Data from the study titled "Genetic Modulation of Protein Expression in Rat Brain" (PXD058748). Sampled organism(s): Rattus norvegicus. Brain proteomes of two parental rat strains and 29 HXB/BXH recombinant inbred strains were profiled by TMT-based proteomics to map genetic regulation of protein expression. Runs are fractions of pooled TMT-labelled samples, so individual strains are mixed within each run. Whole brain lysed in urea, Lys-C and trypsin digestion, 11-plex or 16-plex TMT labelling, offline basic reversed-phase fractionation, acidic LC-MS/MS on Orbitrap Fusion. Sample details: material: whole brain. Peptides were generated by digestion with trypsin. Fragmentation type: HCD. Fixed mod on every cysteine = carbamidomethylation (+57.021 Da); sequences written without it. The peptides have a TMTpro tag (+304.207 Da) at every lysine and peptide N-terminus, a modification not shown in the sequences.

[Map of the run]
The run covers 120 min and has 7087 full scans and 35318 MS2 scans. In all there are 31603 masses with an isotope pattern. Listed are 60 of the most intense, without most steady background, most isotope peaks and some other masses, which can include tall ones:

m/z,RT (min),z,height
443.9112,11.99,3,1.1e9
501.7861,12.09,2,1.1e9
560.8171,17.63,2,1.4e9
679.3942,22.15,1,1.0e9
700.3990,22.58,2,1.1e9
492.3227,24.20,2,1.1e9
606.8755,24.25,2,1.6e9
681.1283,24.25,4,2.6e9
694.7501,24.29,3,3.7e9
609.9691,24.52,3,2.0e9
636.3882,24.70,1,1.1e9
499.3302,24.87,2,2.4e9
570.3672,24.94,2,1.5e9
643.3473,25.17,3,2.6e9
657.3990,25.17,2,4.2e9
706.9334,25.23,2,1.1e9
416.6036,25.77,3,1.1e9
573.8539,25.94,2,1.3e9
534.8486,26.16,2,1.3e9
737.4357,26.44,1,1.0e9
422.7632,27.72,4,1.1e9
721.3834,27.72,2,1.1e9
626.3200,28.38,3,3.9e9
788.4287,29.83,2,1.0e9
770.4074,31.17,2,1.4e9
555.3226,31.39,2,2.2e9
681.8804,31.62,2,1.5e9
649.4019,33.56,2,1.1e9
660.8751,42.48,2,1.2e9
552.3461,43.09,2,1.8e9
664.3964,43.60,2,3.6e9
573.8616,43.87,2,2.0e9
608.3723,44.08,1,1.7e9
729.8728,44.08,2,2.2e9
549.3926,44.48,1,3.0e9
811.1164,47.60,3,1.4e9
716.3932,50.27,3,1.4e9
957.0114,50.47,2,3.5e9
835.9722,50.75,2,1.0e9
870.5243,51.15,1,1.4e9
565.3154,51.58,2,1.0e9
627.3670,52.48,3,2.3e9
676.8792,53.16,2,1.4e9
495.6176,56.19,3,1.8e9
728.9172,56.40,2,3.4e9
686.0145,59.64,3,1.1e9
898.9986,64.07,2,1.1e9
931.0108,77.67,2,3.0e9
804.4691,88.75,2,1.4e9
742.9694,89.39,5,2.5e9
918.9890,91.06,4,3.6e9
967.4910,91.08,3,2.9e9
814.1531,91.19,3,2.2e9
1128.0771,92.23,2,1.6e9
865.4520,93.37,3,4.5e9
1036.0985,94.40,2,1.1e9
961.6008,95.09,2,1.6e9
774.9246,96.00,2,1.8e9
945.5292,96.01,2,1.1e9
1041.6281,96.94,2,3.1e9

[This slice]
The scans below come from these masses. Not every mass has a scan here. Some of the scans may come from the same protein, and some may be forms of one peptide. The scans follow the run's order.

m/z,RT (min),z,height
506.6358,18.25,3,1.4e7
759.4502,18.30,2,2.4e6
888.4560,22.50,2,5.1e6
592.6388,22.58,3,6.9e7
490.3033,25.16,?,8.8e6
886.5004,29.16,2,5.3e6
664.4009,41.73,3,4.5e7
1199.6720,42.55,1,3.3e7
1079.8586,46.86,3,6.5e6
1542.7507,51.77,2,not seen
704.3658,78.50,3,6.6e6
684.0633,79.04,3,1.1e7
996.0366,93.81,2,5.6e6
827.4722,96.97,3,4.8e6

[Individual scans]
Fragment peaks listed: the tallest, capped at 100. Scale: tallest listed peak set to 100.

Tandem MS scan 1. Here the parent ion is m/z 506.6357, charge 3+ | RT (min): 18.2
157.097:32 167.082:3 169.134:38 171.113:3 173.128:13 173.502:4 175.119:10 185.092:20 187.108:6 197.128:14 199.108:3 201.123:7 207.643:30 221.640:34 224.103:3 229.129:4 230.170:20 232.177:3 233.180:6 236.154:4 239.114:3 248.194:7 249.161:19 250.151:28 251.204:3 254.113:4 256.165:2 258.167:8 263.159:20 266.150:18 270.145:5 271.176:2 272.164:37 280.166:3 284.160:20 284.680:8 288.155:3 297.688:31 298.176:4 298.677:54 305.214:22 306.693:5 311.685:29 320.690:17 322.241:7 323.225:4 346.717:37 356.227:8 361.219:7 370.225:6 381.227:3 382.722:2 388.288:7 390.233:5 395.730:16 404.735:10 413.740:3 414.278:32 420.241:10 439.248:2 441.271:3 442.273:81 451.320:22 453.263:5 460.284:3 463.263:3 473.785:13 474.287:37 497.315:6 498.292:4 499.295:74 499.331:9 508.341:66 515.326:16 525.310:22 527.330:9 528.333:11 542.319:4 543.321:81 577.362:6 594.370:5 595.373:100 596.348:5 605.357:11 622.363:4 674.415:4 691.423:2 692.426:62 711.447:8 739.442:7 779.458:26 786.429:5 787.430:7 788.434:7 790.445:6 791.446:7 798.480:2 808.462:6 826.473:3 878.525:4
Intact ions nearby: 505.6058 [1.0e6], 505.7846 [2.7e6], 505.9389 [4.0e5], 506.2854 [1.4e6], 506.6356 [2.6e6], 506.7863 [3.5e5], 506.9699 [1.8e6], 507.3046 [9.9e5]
What each peak is: 451.320 y1, 508.341 y2, 595.373 y3, 692.426 y4, 346.717 y4++, 779.458 y5, 390.233 y5++, 878.525 y6, 442.273 b1, 221.640 b1++, 543.321 b2, 272.164 b2++, 320.690 b3++, 739.442 b4, 370.225 b4++, 826.473 b5, 413.740 b5++, 577.362 y3-H2O, 674.415 y4-H2O, 381.227 y5-H2O++, 525.310 b2-H2O, 263.159 b2-H2O++, 622.363 b3-H2O, 311.685 b3-H2O++, 361.219 b4-H2O++, 808.462 b5-H2O, 404.735 b5-H2O++, 453.263 b6-H2O++, 414.278 a1, 515.326 a2, 711.447 a4, 798.480 a5, 157.097 SP-CO internal, 167.082 SP-H2O internal, 169.134 PV-CO internal, 171.113 TP-CO internal, 185.092 SP internal, 187.108 VS internal, 197.128 PV internal, 199.108 TP internal, 266.150 PVS-H2O internal, 280.166 TPV-H2O internal, 284.160 PVS internal, 298.176 TPV internal, 305.214 cleaved tag
Peptide candidates:
#1 HTPVSPSGK (prob. 0.99)
Protein: Ankyrin 2 (Ank2, F1M5N3)

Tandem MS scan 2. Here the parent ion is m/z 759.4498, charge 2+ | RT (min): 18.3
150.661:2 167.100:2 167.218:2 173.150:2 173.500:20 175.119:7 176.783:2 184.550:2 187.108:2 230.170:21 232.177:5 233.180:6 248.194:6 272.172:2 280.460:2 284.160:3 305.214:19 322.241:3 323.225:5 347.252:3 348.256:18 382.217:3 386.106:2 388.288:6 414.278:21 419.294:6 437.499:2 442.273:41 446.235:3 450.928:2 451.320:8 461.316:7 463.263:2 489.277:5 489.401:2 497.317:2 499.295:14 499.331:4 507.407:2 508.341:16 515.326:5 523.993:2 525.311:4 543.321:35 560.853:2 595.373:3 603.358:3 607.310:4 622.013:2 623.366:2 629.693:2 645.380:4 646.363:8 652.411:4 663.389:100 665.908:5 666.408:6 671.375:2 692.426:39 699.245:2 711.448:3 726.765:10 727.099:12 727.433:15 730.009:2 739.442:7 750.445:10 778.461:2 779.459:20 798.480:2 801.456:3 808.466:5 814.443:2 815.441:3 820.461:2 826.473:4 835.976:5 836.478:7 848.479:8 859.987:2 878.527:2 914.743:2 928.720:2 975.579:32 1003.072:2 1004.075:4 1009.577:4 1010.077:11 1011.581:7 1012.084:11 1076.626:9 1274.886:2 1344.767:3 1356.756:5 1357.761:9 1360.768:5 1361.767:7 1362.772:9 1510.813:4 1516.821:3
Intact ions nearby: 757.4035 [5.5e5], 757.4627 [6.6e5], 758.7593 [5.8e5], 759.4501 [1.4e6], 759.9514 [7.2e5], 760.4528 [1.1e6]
The same neutral mass as scan 1, in a different charge state and at about the same time. Shared peaks include scan 1's b4, b5, y1, y2, y3, y4, y5 and y6.
What each peak is: 451.320 y1, 508.341 y2, 595.373 y3, 692.426 y4, 779.459 y5, 878.527 y6, 975.579 y7, 1076.626 y8, 442.273 b1, 543.321 b2, 739.442 b4, 826.473 b5, 525.311 b2-H2O, 808.466 b5-H2O, 414.278 a1, 515.326 a2, 711.448 a4, 798.480 a5, 750.445 prec-H2O++, 284.160 PVS internal, 305.214 cleaved tag
Peptide candidates:
#1 HTPVSPSGK (prob. 0.99)
Protein: Ankyrin 2 (Ank2, F1M5N3)

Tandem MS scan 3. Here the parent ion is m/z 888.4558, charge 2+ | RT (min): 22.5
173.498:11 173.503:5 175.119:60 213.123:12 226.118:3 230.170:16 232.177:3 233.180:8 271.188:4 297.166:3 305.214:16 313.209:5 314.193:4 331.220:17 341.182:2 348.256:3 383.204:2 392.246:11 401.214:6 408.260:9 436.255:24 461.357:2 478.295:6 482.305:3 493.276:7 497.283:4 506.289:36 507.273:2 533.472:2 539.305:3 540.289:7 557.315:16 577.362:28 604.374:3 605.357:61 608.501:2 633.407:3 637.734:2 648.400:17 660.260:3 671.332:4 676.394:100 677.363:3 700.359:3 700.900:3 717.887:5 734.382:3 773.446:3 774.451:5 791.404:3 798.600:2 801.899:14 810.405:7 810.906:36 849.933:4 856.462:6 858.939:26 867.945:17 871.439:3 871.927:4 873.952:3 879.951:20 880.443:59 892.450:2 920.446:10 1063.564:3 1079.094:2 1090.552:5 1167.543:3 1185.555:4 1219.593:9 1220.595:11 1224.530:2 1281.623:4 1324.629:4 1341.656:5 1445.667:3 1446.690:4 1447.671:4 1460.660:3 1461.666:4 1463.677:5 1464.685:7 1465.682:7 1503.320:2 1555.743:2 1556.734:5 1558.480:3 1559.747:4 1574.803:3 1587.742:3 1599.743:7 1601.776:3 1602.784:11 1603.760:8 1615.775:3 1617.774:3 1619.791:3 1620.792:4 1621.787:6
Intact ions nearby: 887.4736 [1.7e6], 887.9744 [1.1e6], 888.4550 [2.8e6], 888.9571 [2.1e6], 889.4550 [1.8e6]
What each peak is: 175.119 y1, 331.220 y2, 557.315 y4, 856.462 y7, 436.255 b1, 493.276 b2, 677.363 b4, 734.382 b5, 791.404 b6, 920.446 b7, 1090.552 b9, 1219.593 b10, 313.209 y2-H2O, 314.193 y2-NH3, 539.305 y4-H2O, 540.289 y4-NH3, 408.260 a1, 892.450 a7, 383.204 PER internal, 305.214 cleaved tag, 1220.595 b10 13C
Peptide candidates:
#1 MGPSGGEGIEPERR (prob. 0.99)
Protein: LIM and SH3 domain protein 1 (Lasp1, Q99MZ8)

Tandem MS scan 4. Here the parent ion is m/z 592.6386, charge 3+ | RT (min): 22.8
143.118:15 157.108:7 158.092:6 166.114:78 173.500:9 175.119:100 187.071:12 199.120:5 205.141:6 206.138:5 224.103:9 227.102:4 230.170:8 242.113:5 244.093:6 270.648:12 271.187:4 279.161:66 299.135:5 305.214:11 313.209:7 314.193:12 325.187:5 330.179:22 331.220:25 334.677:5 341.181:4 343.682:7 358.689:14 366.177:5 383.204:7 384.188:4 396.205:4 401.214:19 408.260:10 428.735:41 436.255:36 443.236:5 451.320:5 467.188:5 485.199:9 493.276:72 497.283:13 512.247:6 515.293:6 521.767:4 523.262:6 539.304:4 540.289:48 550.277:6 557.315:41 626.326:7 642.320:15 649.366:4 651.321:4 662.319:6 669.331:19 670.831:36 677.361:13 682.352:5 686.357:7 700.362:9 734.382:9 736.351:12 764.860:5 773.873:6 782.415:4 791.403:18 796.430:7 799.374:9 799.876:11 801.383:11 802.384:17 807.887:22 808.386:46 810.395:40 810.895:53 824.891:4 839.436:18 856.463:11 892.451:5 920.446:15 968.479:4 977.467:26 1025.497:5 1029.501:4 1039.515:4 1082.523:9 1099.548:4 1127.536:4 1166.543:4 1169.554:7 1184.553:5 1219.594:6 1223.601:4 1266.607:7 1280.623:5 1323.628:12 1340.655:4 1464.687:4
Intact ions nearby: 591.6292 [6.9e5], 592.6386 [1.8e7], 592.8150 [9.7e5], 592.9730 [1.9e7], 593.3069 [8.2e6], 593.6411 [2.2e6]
The same neutral mass as scan 3, at another charge and at about the same time. Shared peaks include scan 3's b5, b6, b7, b10, y1, y2, y4 and y7.
What each peak is: 175.119 y1, 331.220 y2, 166.114 y2++, 557.315 y4, 279.161 y4++, 686.357 y5, 343.682 y5++, 856.463 y7, 428.735 y7++, 521.767 y9++, 1099.548 y10, 550.277 y10++, 642.320 y12++, 1340.655 y13, 670.831 y13++, 436.255 b1, 493.276 b2, 677.361 b4, 734.382 b5, 791.403 b6, 920.446 b7, 977.467 b8, 1219.594 b10, 157.108 y1-H2O, 158.092 y1-NH3, 313.209 y2-H2O, 314.193 y2-NH3, 443.236 y3-NH3, 539.304 y4-H2O, 540.289 y4-NH3, 270.648 y4-NH3++, 669.331 y5-NH3, 334.677 y5-H2O++, 782.415 y6-NH3, 839.436 y7-NH3, 968.479 y8-NH3, 1025.497 y9-NH3, 1082.523 y10-NH3, 1169.554 y11-NH3, 1266.607 y12-NH3, 1323.628 y13-NH3, 662.319 y13-NH3++, 408.260 a1, 649.366 a4, 892.451 a7, 187.071 GE internal, 224.103 GPS-H2O internal, 227.102 EP internal, 242.113 GPS internal, 244.093 GGE internal, 299.135 GPSG internal, 383.204 PER internal, 485.199 PSGGEG internal, 512.247 EPER internal, 305.214 cleaved tag
Peptide candidates:
#1 MGPSGGEGIEPERR (prob. 0.99)
Protein: LIM and SH3 domain protein 1 (Lasp1, Q99MZ8)

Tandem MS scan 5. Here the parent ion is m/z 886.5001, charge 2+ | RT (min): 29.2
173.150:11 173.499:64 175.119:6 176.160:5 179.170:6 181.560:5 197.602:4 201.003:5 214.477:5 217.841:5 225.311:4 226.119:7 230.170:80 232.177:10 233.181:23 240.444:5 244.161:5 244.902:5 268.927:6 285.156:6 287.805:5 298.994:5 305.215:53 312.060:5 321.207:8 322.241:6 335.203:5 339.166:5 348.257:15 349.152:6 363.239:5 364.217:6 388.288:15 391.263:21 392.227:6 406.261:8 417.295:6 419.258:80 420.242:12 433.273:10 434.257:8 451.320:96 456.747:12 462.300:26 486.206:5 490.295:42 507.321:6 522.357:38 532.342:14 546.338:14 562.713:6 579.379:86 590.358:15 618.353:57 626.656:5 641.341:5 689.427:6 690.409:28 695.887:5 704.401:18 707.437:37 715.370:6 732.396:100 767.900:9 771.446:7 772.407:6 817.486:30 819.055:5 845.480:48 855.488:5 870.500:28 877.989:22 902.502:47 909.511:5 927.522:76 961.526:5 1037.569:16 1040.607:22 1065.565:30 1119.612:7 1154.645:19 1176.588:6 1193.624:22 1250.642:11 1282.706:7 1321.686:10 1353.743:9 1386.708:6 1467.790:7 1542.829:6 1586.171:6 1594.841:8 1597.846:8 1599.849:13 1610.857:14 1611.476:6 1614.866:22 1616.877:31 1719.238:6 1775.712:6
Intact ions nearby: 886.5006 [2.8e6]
What each peak is: 451.320 y1, 522.357 y2, 579.379 y3, 707.437 y4, 870.500 y5, 927.522 y6, 1040.607 y7, 1154.645 y8, 1282.706 y9, 1353.743 y10, 419.258 b1, 490.295 b2, 618.353 b3, 732.396 b4, 845.480 b5, 902.502 b6, 1065.565 b7, 1193.624 b8, 1250.642 b9, 1321.686 b10, 689.427 y4-H2O, 690.409 y4-NH3, 715.370 b4-NH3, 1176.588 b8-NH3, 391.263 a1, 462.300 a2, 590.358 a3, 704.401 a4, 817.486 a5, 1037.569 a7, 877.989 prec-NH3++, 285.156 NLG internal, 349.152 GYQ internal, 305.215 cleaved tag
Peptide candidates:
#1 NAQNLGYQGAK (prob. 0.99)
Protein: Protein-glucosylgalactosylhydroxylysine glucosidase (Pgghg, A6HXL9)

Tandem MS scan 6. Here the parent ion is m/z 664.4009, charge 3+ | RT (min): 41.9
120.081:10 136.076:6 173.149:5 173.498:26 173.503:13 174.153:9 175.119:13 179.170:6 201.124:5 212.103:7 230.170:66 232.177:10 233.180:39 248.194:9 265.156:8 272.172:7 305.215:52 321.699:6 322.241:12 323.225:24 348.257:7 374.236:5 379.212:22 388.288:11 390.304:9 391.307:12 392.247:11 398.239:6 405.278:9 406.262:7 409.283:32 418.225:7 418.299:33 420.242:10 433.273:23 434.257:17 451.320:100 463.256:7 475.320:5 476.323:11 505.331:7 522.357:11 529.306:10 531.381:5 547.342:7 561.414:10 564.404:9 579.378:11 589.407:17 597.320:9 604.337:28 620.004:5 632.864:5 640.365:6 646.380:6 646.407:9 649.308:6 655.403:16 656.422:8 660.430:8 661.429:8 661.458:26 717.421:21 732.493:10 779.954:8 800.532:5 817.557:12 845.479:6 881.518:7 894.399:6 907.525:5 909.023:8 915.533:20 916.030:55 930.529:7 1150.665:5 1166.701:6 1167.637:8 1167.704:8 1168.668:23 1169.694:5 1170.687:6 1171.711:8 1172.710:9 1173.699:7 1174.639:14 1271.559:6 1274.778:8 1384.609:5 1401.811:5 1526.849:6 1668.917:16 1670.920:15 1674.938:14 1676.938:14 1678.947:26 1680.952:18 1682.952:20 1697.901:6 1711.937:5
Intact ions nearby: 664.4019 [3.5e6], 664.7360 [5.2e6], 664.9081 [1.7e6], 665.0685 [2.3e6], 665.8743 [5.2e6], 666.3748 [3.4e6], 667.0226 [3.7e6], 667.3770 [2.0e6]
What each peak is: 451.320 y1, 564.404 y2, 661.458 y3, 817.557 y4, 409.283 y4++, 1274.778 y8, 433.273 b1, 604.337 b3, 717.421 b4, 845.479 b5, 1174.639 b8, 800.532 y4-NH3, 405.278 a1, 305.215 cleaved tag
Peptide candidates:
#1 QGNIQTLDRPIK (prob. 0.99)
Protein: Potassium channel tetramerization domain containing 16 (Kctd16, A0ABK0M5I7)

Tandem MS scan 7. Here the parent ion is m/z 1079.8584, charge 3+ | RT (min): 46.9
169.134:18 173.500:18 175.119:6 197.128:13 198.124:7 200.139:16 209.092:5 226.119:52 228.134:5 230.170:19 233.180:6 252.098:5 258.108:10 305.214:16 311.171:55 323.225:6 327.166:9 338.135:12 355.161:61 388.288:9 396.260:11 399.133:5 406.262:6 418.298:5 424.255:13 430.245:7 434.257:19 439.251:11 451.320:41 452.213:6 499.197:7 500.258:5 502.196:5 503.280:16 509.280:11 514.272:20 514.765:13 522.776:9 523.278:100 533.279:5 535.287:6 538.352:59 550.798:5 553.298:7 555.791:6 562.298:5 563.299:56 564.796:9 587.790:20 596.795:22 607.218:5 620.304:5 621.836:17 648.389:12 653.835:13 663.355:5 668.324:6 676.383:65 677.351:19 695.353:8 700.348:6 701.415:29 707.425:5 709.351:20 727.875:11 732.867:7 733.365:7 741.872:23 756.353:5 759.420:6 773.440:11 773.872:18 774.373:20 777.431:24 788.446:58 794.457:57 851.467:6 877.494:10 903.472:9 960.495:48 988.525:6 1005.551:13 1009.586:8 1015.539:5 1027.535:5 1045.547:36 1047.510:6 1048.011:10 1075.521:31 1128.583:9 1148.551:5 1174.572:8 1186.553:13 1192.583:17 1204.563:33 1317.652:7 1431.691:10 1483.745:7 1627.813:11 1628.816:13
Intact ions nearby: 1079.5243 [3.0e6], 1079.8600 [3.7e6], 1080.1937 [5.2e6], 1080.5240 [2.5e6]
What each peak is: 451.320 y1, 538.352 y2, 701.415 y3, 788.446 y4, 903.472 y5, 960.495 y6, 1075.521 y7, 1204.563 y8, 1317.652 y9, 1431.691 y10, 1627.813 y12, 434.257 b1, 563.299 b2, 676.383 b3, 777.431 b4, 1186.553 y8-H2O, 759.420 b4-H2O, 988.525 b6-CH4SO, 1045.547 b7-CH4SO, 1192.583 b8-CH4SO, 406.262 a1, 648.389 a3, 311.171 PVN internal, 338.135 SYS internal, 355.161 PQE internal, 424.255 PVNI internal, 452.213 PQEP internal, 502.196 M(ox)PQE internal, 553.298 PVNIE internal, 668.324 PVNIED internal, 305.214 cleaved tag, 1628.816 y12 13C
Peptide candidates:
#1 EEITM(ox)QGM(ox)PQEPVNIEDGDSYSK (prob. 0.90)
Protein: Ankyrin 2 (Ank2, F1M5N3)

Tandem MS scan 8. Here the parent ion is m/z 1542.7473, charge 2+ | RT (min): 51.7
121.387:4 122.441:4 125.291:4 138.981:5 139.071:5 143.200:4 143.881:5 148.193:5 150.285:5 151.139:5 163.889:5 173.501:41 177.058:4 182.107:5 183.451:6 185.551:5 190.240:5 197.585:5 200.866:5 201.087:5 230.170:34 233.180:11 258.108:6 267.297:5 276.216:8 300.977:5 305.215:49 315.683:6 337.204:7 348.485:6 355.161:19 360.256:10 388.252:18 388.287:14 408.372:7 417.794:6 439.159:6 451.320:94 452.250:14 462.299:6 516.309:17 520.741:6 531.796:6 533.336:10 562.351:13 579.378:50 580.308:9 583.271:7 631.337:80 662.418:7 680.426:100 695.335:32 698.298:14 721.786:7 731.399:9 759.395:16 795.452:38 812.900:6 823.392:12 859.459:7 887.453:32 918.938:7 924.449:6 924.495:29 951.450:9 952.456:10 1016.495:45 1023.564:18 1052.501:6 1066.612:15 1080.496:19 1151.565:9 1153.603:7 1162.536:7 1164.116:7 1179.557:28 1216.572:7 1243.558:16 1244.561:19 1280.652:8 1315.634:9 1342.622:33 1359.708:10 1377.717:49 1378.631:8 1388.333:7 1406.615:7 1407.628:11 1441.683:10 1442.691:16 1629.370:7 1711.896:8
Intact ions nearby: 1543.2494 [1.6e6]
What each peak is: 451.320 y1, 579.378 y2, 680.426 y3, 795.452 y4, 924.495 y5, 1023.564 y6, 1377.717 y10, 452.250 b1, 580.308 b2, 695.335 b3, 823.392 b4, 951.450 b5, 1080.496 b6, 1243.558 b7, 1406.615 b8, 562.351 y2-NH3, 662.418 y3-H2O, 1359.708 y10-H2O, 516.309 b2-CH4SO, 631.337 b3-CH4SO, 759.395 b4-CH4SO, 887.453 b5-CH4SO, 1016.495 b6-CH4SO, 1179.557 b7-CH4SO, 1342.622 b8-CH4SO, 1441.683 b9-CH4SO, 1052.501 a6, 1378.631 a8, 258.108 GAE internal, 355.161 PGAE internal, 583.271 PGAEVE internal, 305.215 cleaved tag, 952.456 b5 13C, 1244.561 b7 13C, 1407.628 b8 13C, 1442.691 b9-CH4SO 13C
Peptide candidates:
#1 M(ox)QDQQEYYVTTPGAEVEDTQK (prob. 0.99)
Protein: Ankyrin 2 (Ank2, F1M5N3)

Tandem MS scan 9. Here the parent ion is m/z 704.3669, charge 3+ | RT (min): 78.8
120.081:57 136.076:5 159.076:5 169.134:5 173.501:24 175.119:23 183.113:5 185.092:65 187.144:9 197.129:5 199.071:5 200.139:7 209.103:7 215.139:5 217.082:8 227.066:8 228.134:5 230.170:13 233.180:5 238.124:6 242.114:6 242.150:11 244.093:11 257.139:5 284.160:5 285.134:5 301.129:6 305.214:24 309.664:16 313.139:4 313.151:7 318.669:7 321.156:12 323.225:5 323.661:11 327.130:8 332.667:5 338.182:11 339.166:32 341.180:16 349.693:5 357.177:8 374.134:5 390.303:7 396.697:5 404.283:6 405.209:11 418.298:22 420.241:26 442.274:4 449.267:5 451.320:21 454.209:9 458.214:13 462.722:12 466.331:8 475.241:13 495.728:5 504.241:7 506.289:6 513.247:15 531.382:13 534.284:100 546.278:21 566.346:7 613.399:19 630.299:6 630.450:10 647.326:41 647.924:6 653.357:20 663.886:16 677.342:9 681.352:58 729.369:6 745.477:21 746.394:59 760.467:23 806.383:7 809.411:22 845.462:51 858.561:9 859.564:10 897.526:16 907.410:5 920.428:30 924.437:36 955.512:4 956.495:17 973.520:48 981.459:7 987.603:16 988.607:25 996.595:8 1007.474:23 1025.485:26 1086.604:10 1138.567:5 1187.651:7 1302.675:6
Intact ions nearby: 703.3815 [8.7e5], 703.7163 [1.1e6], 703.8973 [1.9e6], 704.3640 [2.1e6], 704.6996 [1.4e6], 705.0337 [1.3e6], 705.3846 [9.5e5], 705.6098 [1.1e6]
What each peak is: 175.119 y1, 338.182 y2, 475.241 y3, 238.124 y3++, 546.278 y4, 647.326 y5, 746.394 y6, 845.462 y7, 973.520 y8, 1086.604 y9, 1187.651 y10, 1302.675 y11, 420.241 b1, 534.284 b2, 681.352 b3, 809.411 b4, 924.437 b5, 1025.485 b6, 1138.567 b7, 321.156 y2-NH3, 458.214 y3-NH3, 630.299 y5-NH3, 729.369 y6-NH3, 955.512 y8-H2O, 956.495 y8-NH3, 907.410 b5-NH3, 1007.474 b6-H2O, 506.289 a2, 653.357 a3, 187.144 TL-CO internal, 197.129 TL-H2O internal, 199.071 DT-H2O internal, 200.139 QV-CO internal, 209.103 AH internal, 215.139 TL internal, 217.082 DT internal, 228.134 QV internal, 242.150 LQ internal, 244.093 QD internal, 301.129 HY internal, 120.081 imm(F), 136.076 imm(Y), 305.214 cleaved tag
Peptide candidates:
#1 DNFQDTLQVVTAHYR (prob. 0.99)
Protein: Endothelin-converting enzyme 1 (Ece1, P42893)

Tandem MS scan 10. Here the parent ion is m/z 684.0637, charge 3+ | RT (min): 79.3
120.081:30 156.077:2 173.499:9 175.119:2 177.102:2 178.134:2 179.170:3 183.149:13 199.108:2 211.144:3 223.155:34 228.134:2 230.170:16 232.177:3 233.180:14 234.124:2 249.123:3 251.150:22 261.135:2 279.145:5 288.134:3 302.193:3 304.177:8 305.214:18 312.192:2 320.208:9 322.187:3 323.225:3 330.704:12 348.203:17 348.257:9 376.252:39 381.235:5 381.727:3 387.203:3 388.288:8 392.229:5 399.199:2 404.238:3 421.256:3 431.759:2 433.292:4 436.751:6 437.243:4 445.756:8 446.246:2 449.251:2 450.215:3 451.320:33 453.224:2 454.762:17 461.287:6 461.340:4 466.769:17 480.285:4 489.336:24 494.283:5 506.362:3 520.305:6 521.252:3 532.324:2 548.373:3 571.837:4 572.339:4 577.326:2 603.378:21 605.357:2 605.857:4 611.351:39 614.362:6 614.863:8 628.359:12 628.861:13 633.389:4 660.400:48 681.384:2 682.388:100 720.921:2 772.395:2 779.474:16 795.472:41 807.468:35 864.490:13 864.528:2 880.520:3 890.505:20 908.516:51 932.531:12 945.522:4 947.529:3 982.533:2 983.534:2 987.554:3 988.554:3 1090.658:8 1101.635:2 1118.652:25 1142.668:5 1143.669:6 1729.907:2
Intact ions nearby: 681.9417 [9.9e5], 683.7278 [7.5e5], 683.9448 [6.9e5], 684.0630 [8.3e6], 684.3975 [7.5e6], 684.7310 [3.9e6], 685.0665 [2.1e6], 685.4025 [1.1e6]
What each peak is: 451.320 y1, 611.351 y2, 682.388 y3, 795.472 y4, 932.531 y5, 466.769 y5++, 1142.668 y7, 571.837 y7++, 376.252 b1, 489.336 b2, 603.378 b3, 660.400 b4, 807.468 b5, 908.516 b6, 1118.652 b8, 628.359 b9++, 890.505 b6-H2O, 987.554 b7-H2O, 1101.635 b8-NH3, 348.257 a1, 461.340 a2, 779.474 a5, 880.520 a6, 1090.658 a8, 183.149 PL-CO internal, 199.108 TP internal, 211.144 PL internal, 223.155 LH-CO internal, 228.134 LN internal, 249.123 FT internal, 251.150 LH internal, 312.192 TPL internal, 322.187 HIA internal, 348.203 PLH internal, 449.251 TPLH internal, 461.287 PLHI internal, 532.324 PLHIA internal, 120.081 imm(F), 305.214 cleaved tag, 572.339 y7++ 13C, 628.861 b9++ 13C, 988.554 b7-H2O 13C, 1143.669 y7 13C
Peptide candidates:
#1 ALNGFTPLHIACK (prob. 0.99)
Protein: Ankyrin 2 (Ank2, F1M5N3)

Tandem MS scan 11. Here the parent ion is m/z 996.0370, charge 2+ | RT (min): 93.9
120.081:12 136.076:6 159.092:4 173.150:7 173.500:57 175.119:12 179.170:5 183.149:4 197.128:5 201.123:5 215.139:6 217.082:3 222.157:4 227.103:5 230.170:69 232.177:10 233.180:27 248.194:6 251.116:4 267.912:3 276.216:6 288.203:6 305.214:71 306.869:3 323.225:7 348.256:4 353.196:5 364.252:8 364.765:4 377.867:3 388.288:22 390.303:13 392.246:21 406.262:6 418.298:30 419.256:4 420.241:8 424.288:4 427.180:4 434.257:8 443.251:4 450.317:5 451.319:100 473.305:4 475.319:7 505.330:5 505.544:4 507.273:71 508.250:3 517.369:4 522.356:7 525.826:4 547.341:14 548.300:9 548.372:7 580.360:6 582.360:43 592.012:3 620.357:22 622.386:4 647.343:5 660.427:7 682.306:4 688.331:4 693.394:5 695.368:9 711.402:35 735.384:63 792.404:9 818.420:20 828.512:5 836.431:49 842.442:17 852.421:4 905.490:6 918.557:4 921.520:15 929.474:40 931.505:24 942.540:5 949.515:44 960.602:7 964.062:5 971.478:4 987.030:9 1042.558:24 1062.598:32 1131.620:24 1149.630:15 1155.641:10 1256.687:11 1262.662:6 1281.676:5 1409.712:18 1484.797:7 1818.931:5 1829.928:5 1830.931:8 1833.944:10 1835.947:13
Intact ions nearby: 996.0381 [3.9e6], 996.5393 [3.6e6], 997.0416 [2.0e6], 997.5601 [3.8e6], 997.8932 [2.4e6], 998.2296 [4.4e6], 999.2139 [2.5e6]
What each peak is: 451.319 y1, 582.360 y2, 711.402 y3, 842.442 y4, 929.474 y5, 1042.558 y6, 1155.641 y7, 1256.687 y8, 1484.797 y10, 392.246 b1, 507.273 b2, 620.357 b3, 735.384 b4, 836.431 b5, 949.515 b6, 1062.598 b7, 1149.630 b8, 1409.712 b10, 693.394 y3-H2O, 818.420 b5-H2O, 931.505 b6-H2O, 1131.620 b8-H2O, 1262.662 b9-H2O, 364.252 a1, 921.520 a6, 987.030 prec-H2O++, 197.128 TL-H2O internal, 201.123 LS internal, 215.139 TL internal, 217.082 DT internal, 443.251 LDTL internal, 305.214 cleaved tag
Peptide candidates:
#1 SDLDTLLSMEMK (prob. 0.99)
Protein: Engulfment and cell motility 2 (Elmo2, A0A8I6G6K9)

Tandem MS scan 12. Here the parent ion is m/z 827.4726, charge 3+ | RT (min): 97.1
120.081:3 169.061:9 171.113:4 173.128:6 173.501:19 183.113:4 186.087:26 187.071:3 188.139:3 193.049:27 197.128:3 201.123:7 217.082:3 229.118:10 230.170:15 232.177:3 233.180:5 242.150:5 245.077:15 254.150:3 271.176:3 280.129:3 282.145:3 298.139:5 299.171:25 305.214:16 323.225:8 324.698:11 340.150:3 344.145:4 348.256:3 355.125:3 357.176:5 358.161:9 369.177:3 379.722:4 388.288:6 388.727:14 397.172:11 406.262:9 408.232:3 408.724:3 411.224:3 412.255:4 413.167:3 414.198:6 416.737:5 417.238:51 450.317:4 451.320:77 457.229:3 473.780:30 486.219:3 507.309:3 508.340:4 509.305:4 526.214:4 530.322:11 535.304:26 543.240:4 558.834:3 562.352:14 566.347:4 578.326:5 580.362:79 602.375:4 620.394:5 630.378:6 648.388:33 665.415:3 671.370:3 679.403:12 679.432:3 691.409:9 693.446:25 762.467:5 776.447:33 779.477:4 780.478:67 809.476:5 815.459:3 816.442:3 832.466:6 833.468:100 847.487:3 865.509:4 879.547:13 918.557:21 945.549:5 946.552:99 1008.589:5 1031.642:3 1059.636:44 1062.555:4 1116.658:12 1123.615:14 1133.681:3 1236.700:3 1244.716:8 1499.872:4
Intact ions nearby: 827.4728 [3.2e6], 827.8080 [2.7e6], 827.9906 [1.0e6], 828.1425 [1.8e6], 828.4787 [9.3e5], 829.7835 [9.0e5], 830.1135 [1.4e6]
What each peak is: 451.320 y1, 580.362 y2, 693.446 y3, 780.478 y4, 879.547 y5, 1008.589 y6, 1123.615 y7, 1236.700 y8, 406.262 b1, 535.304 b2, 648.388 b3, 776.447 b4, 833.468 b5, 946.552 b6, 1059.636 b7, 1116.658 b8, 1244.716 b9, 562.352 y2-H2O, 762.467 y4-H2O, 630.378 b3-H2O, 815.459 b5-H2O, 816.442 b5-NH3, 507.309 a2, 620.394 a3, 918.557 a6, 1031.642 a7, 171.113 GL internal, 173.128 SL-CO internal, 183.113 SL-H2O internal, 186.087 QG internal, 201.123 SL internal, 217.082 DE-CO internal, 229.118 LD internal, 242.150 LQ internal, 245.077 DE internal, 299.171 LQG internal, 340.150 LDE-H2O internal, 344.145 DEV internal, 357.176 QLD internal, 358.161 LDE internal, 412.255 LQGL internal, 414.198 GQLD internal, 457.229 LDEV internal, 486.219 QLDE internal, 305.214 cleaved tag
Peptide candidates:
#1 TELQGLIGQLDEVSLEK (prob. 0.99)
Protein: BAG family molecular chaperone regulator 5 (Bag5, Q5QJC9)

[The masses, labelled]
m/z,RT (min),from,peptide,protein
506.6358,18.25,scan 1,HTPVSPSGK,Ank2
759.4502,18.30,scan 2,HTPVSPSGK,Ank2
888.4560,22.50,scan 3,MGPSGGEGIEPERR,Lasp1
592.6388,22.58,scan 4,MGPSGGEGIEPERR,Lasp1
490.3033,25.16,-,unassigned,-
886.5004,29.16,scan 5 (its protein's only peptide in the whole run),NAQNLGYQGAK,Pgghg (rests on one peptide)
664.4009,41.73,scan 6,QGNIQTLDRPIK,Kctd16
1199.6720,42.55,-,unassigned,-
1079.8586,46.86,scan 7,EEITM(ox)QGM(ox)PQEPVNIEDGDSYSK,Ank2
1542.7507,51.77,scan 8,M(ox)QDQQEYYVTTPGAEVEDTQK,Ank2
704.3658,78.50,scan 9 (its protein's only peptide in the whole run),DNFQDTLQVVTAHYR,Ece1 (rests on one peptide)
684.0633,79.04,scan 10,ALNGFTPLHIACK,Ank2
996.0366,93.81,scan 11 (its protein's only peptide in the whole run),SDLDTLLSMEMK,Elmo2 (rests on one peptide)
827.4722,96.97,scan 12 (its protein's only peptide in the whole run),TELQGLIGQLDEVSLEK,Bag5 (rests on one peptide)

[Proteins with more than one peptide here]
- Scans 1, 2, 7, 8 and 10: 4 peptides of Ankyrin 2 (Ank2, F1M5N3). These scans cover residues 391-403, 1857-1865, 3710-3730 and 3859-3881 of its 4017 residues.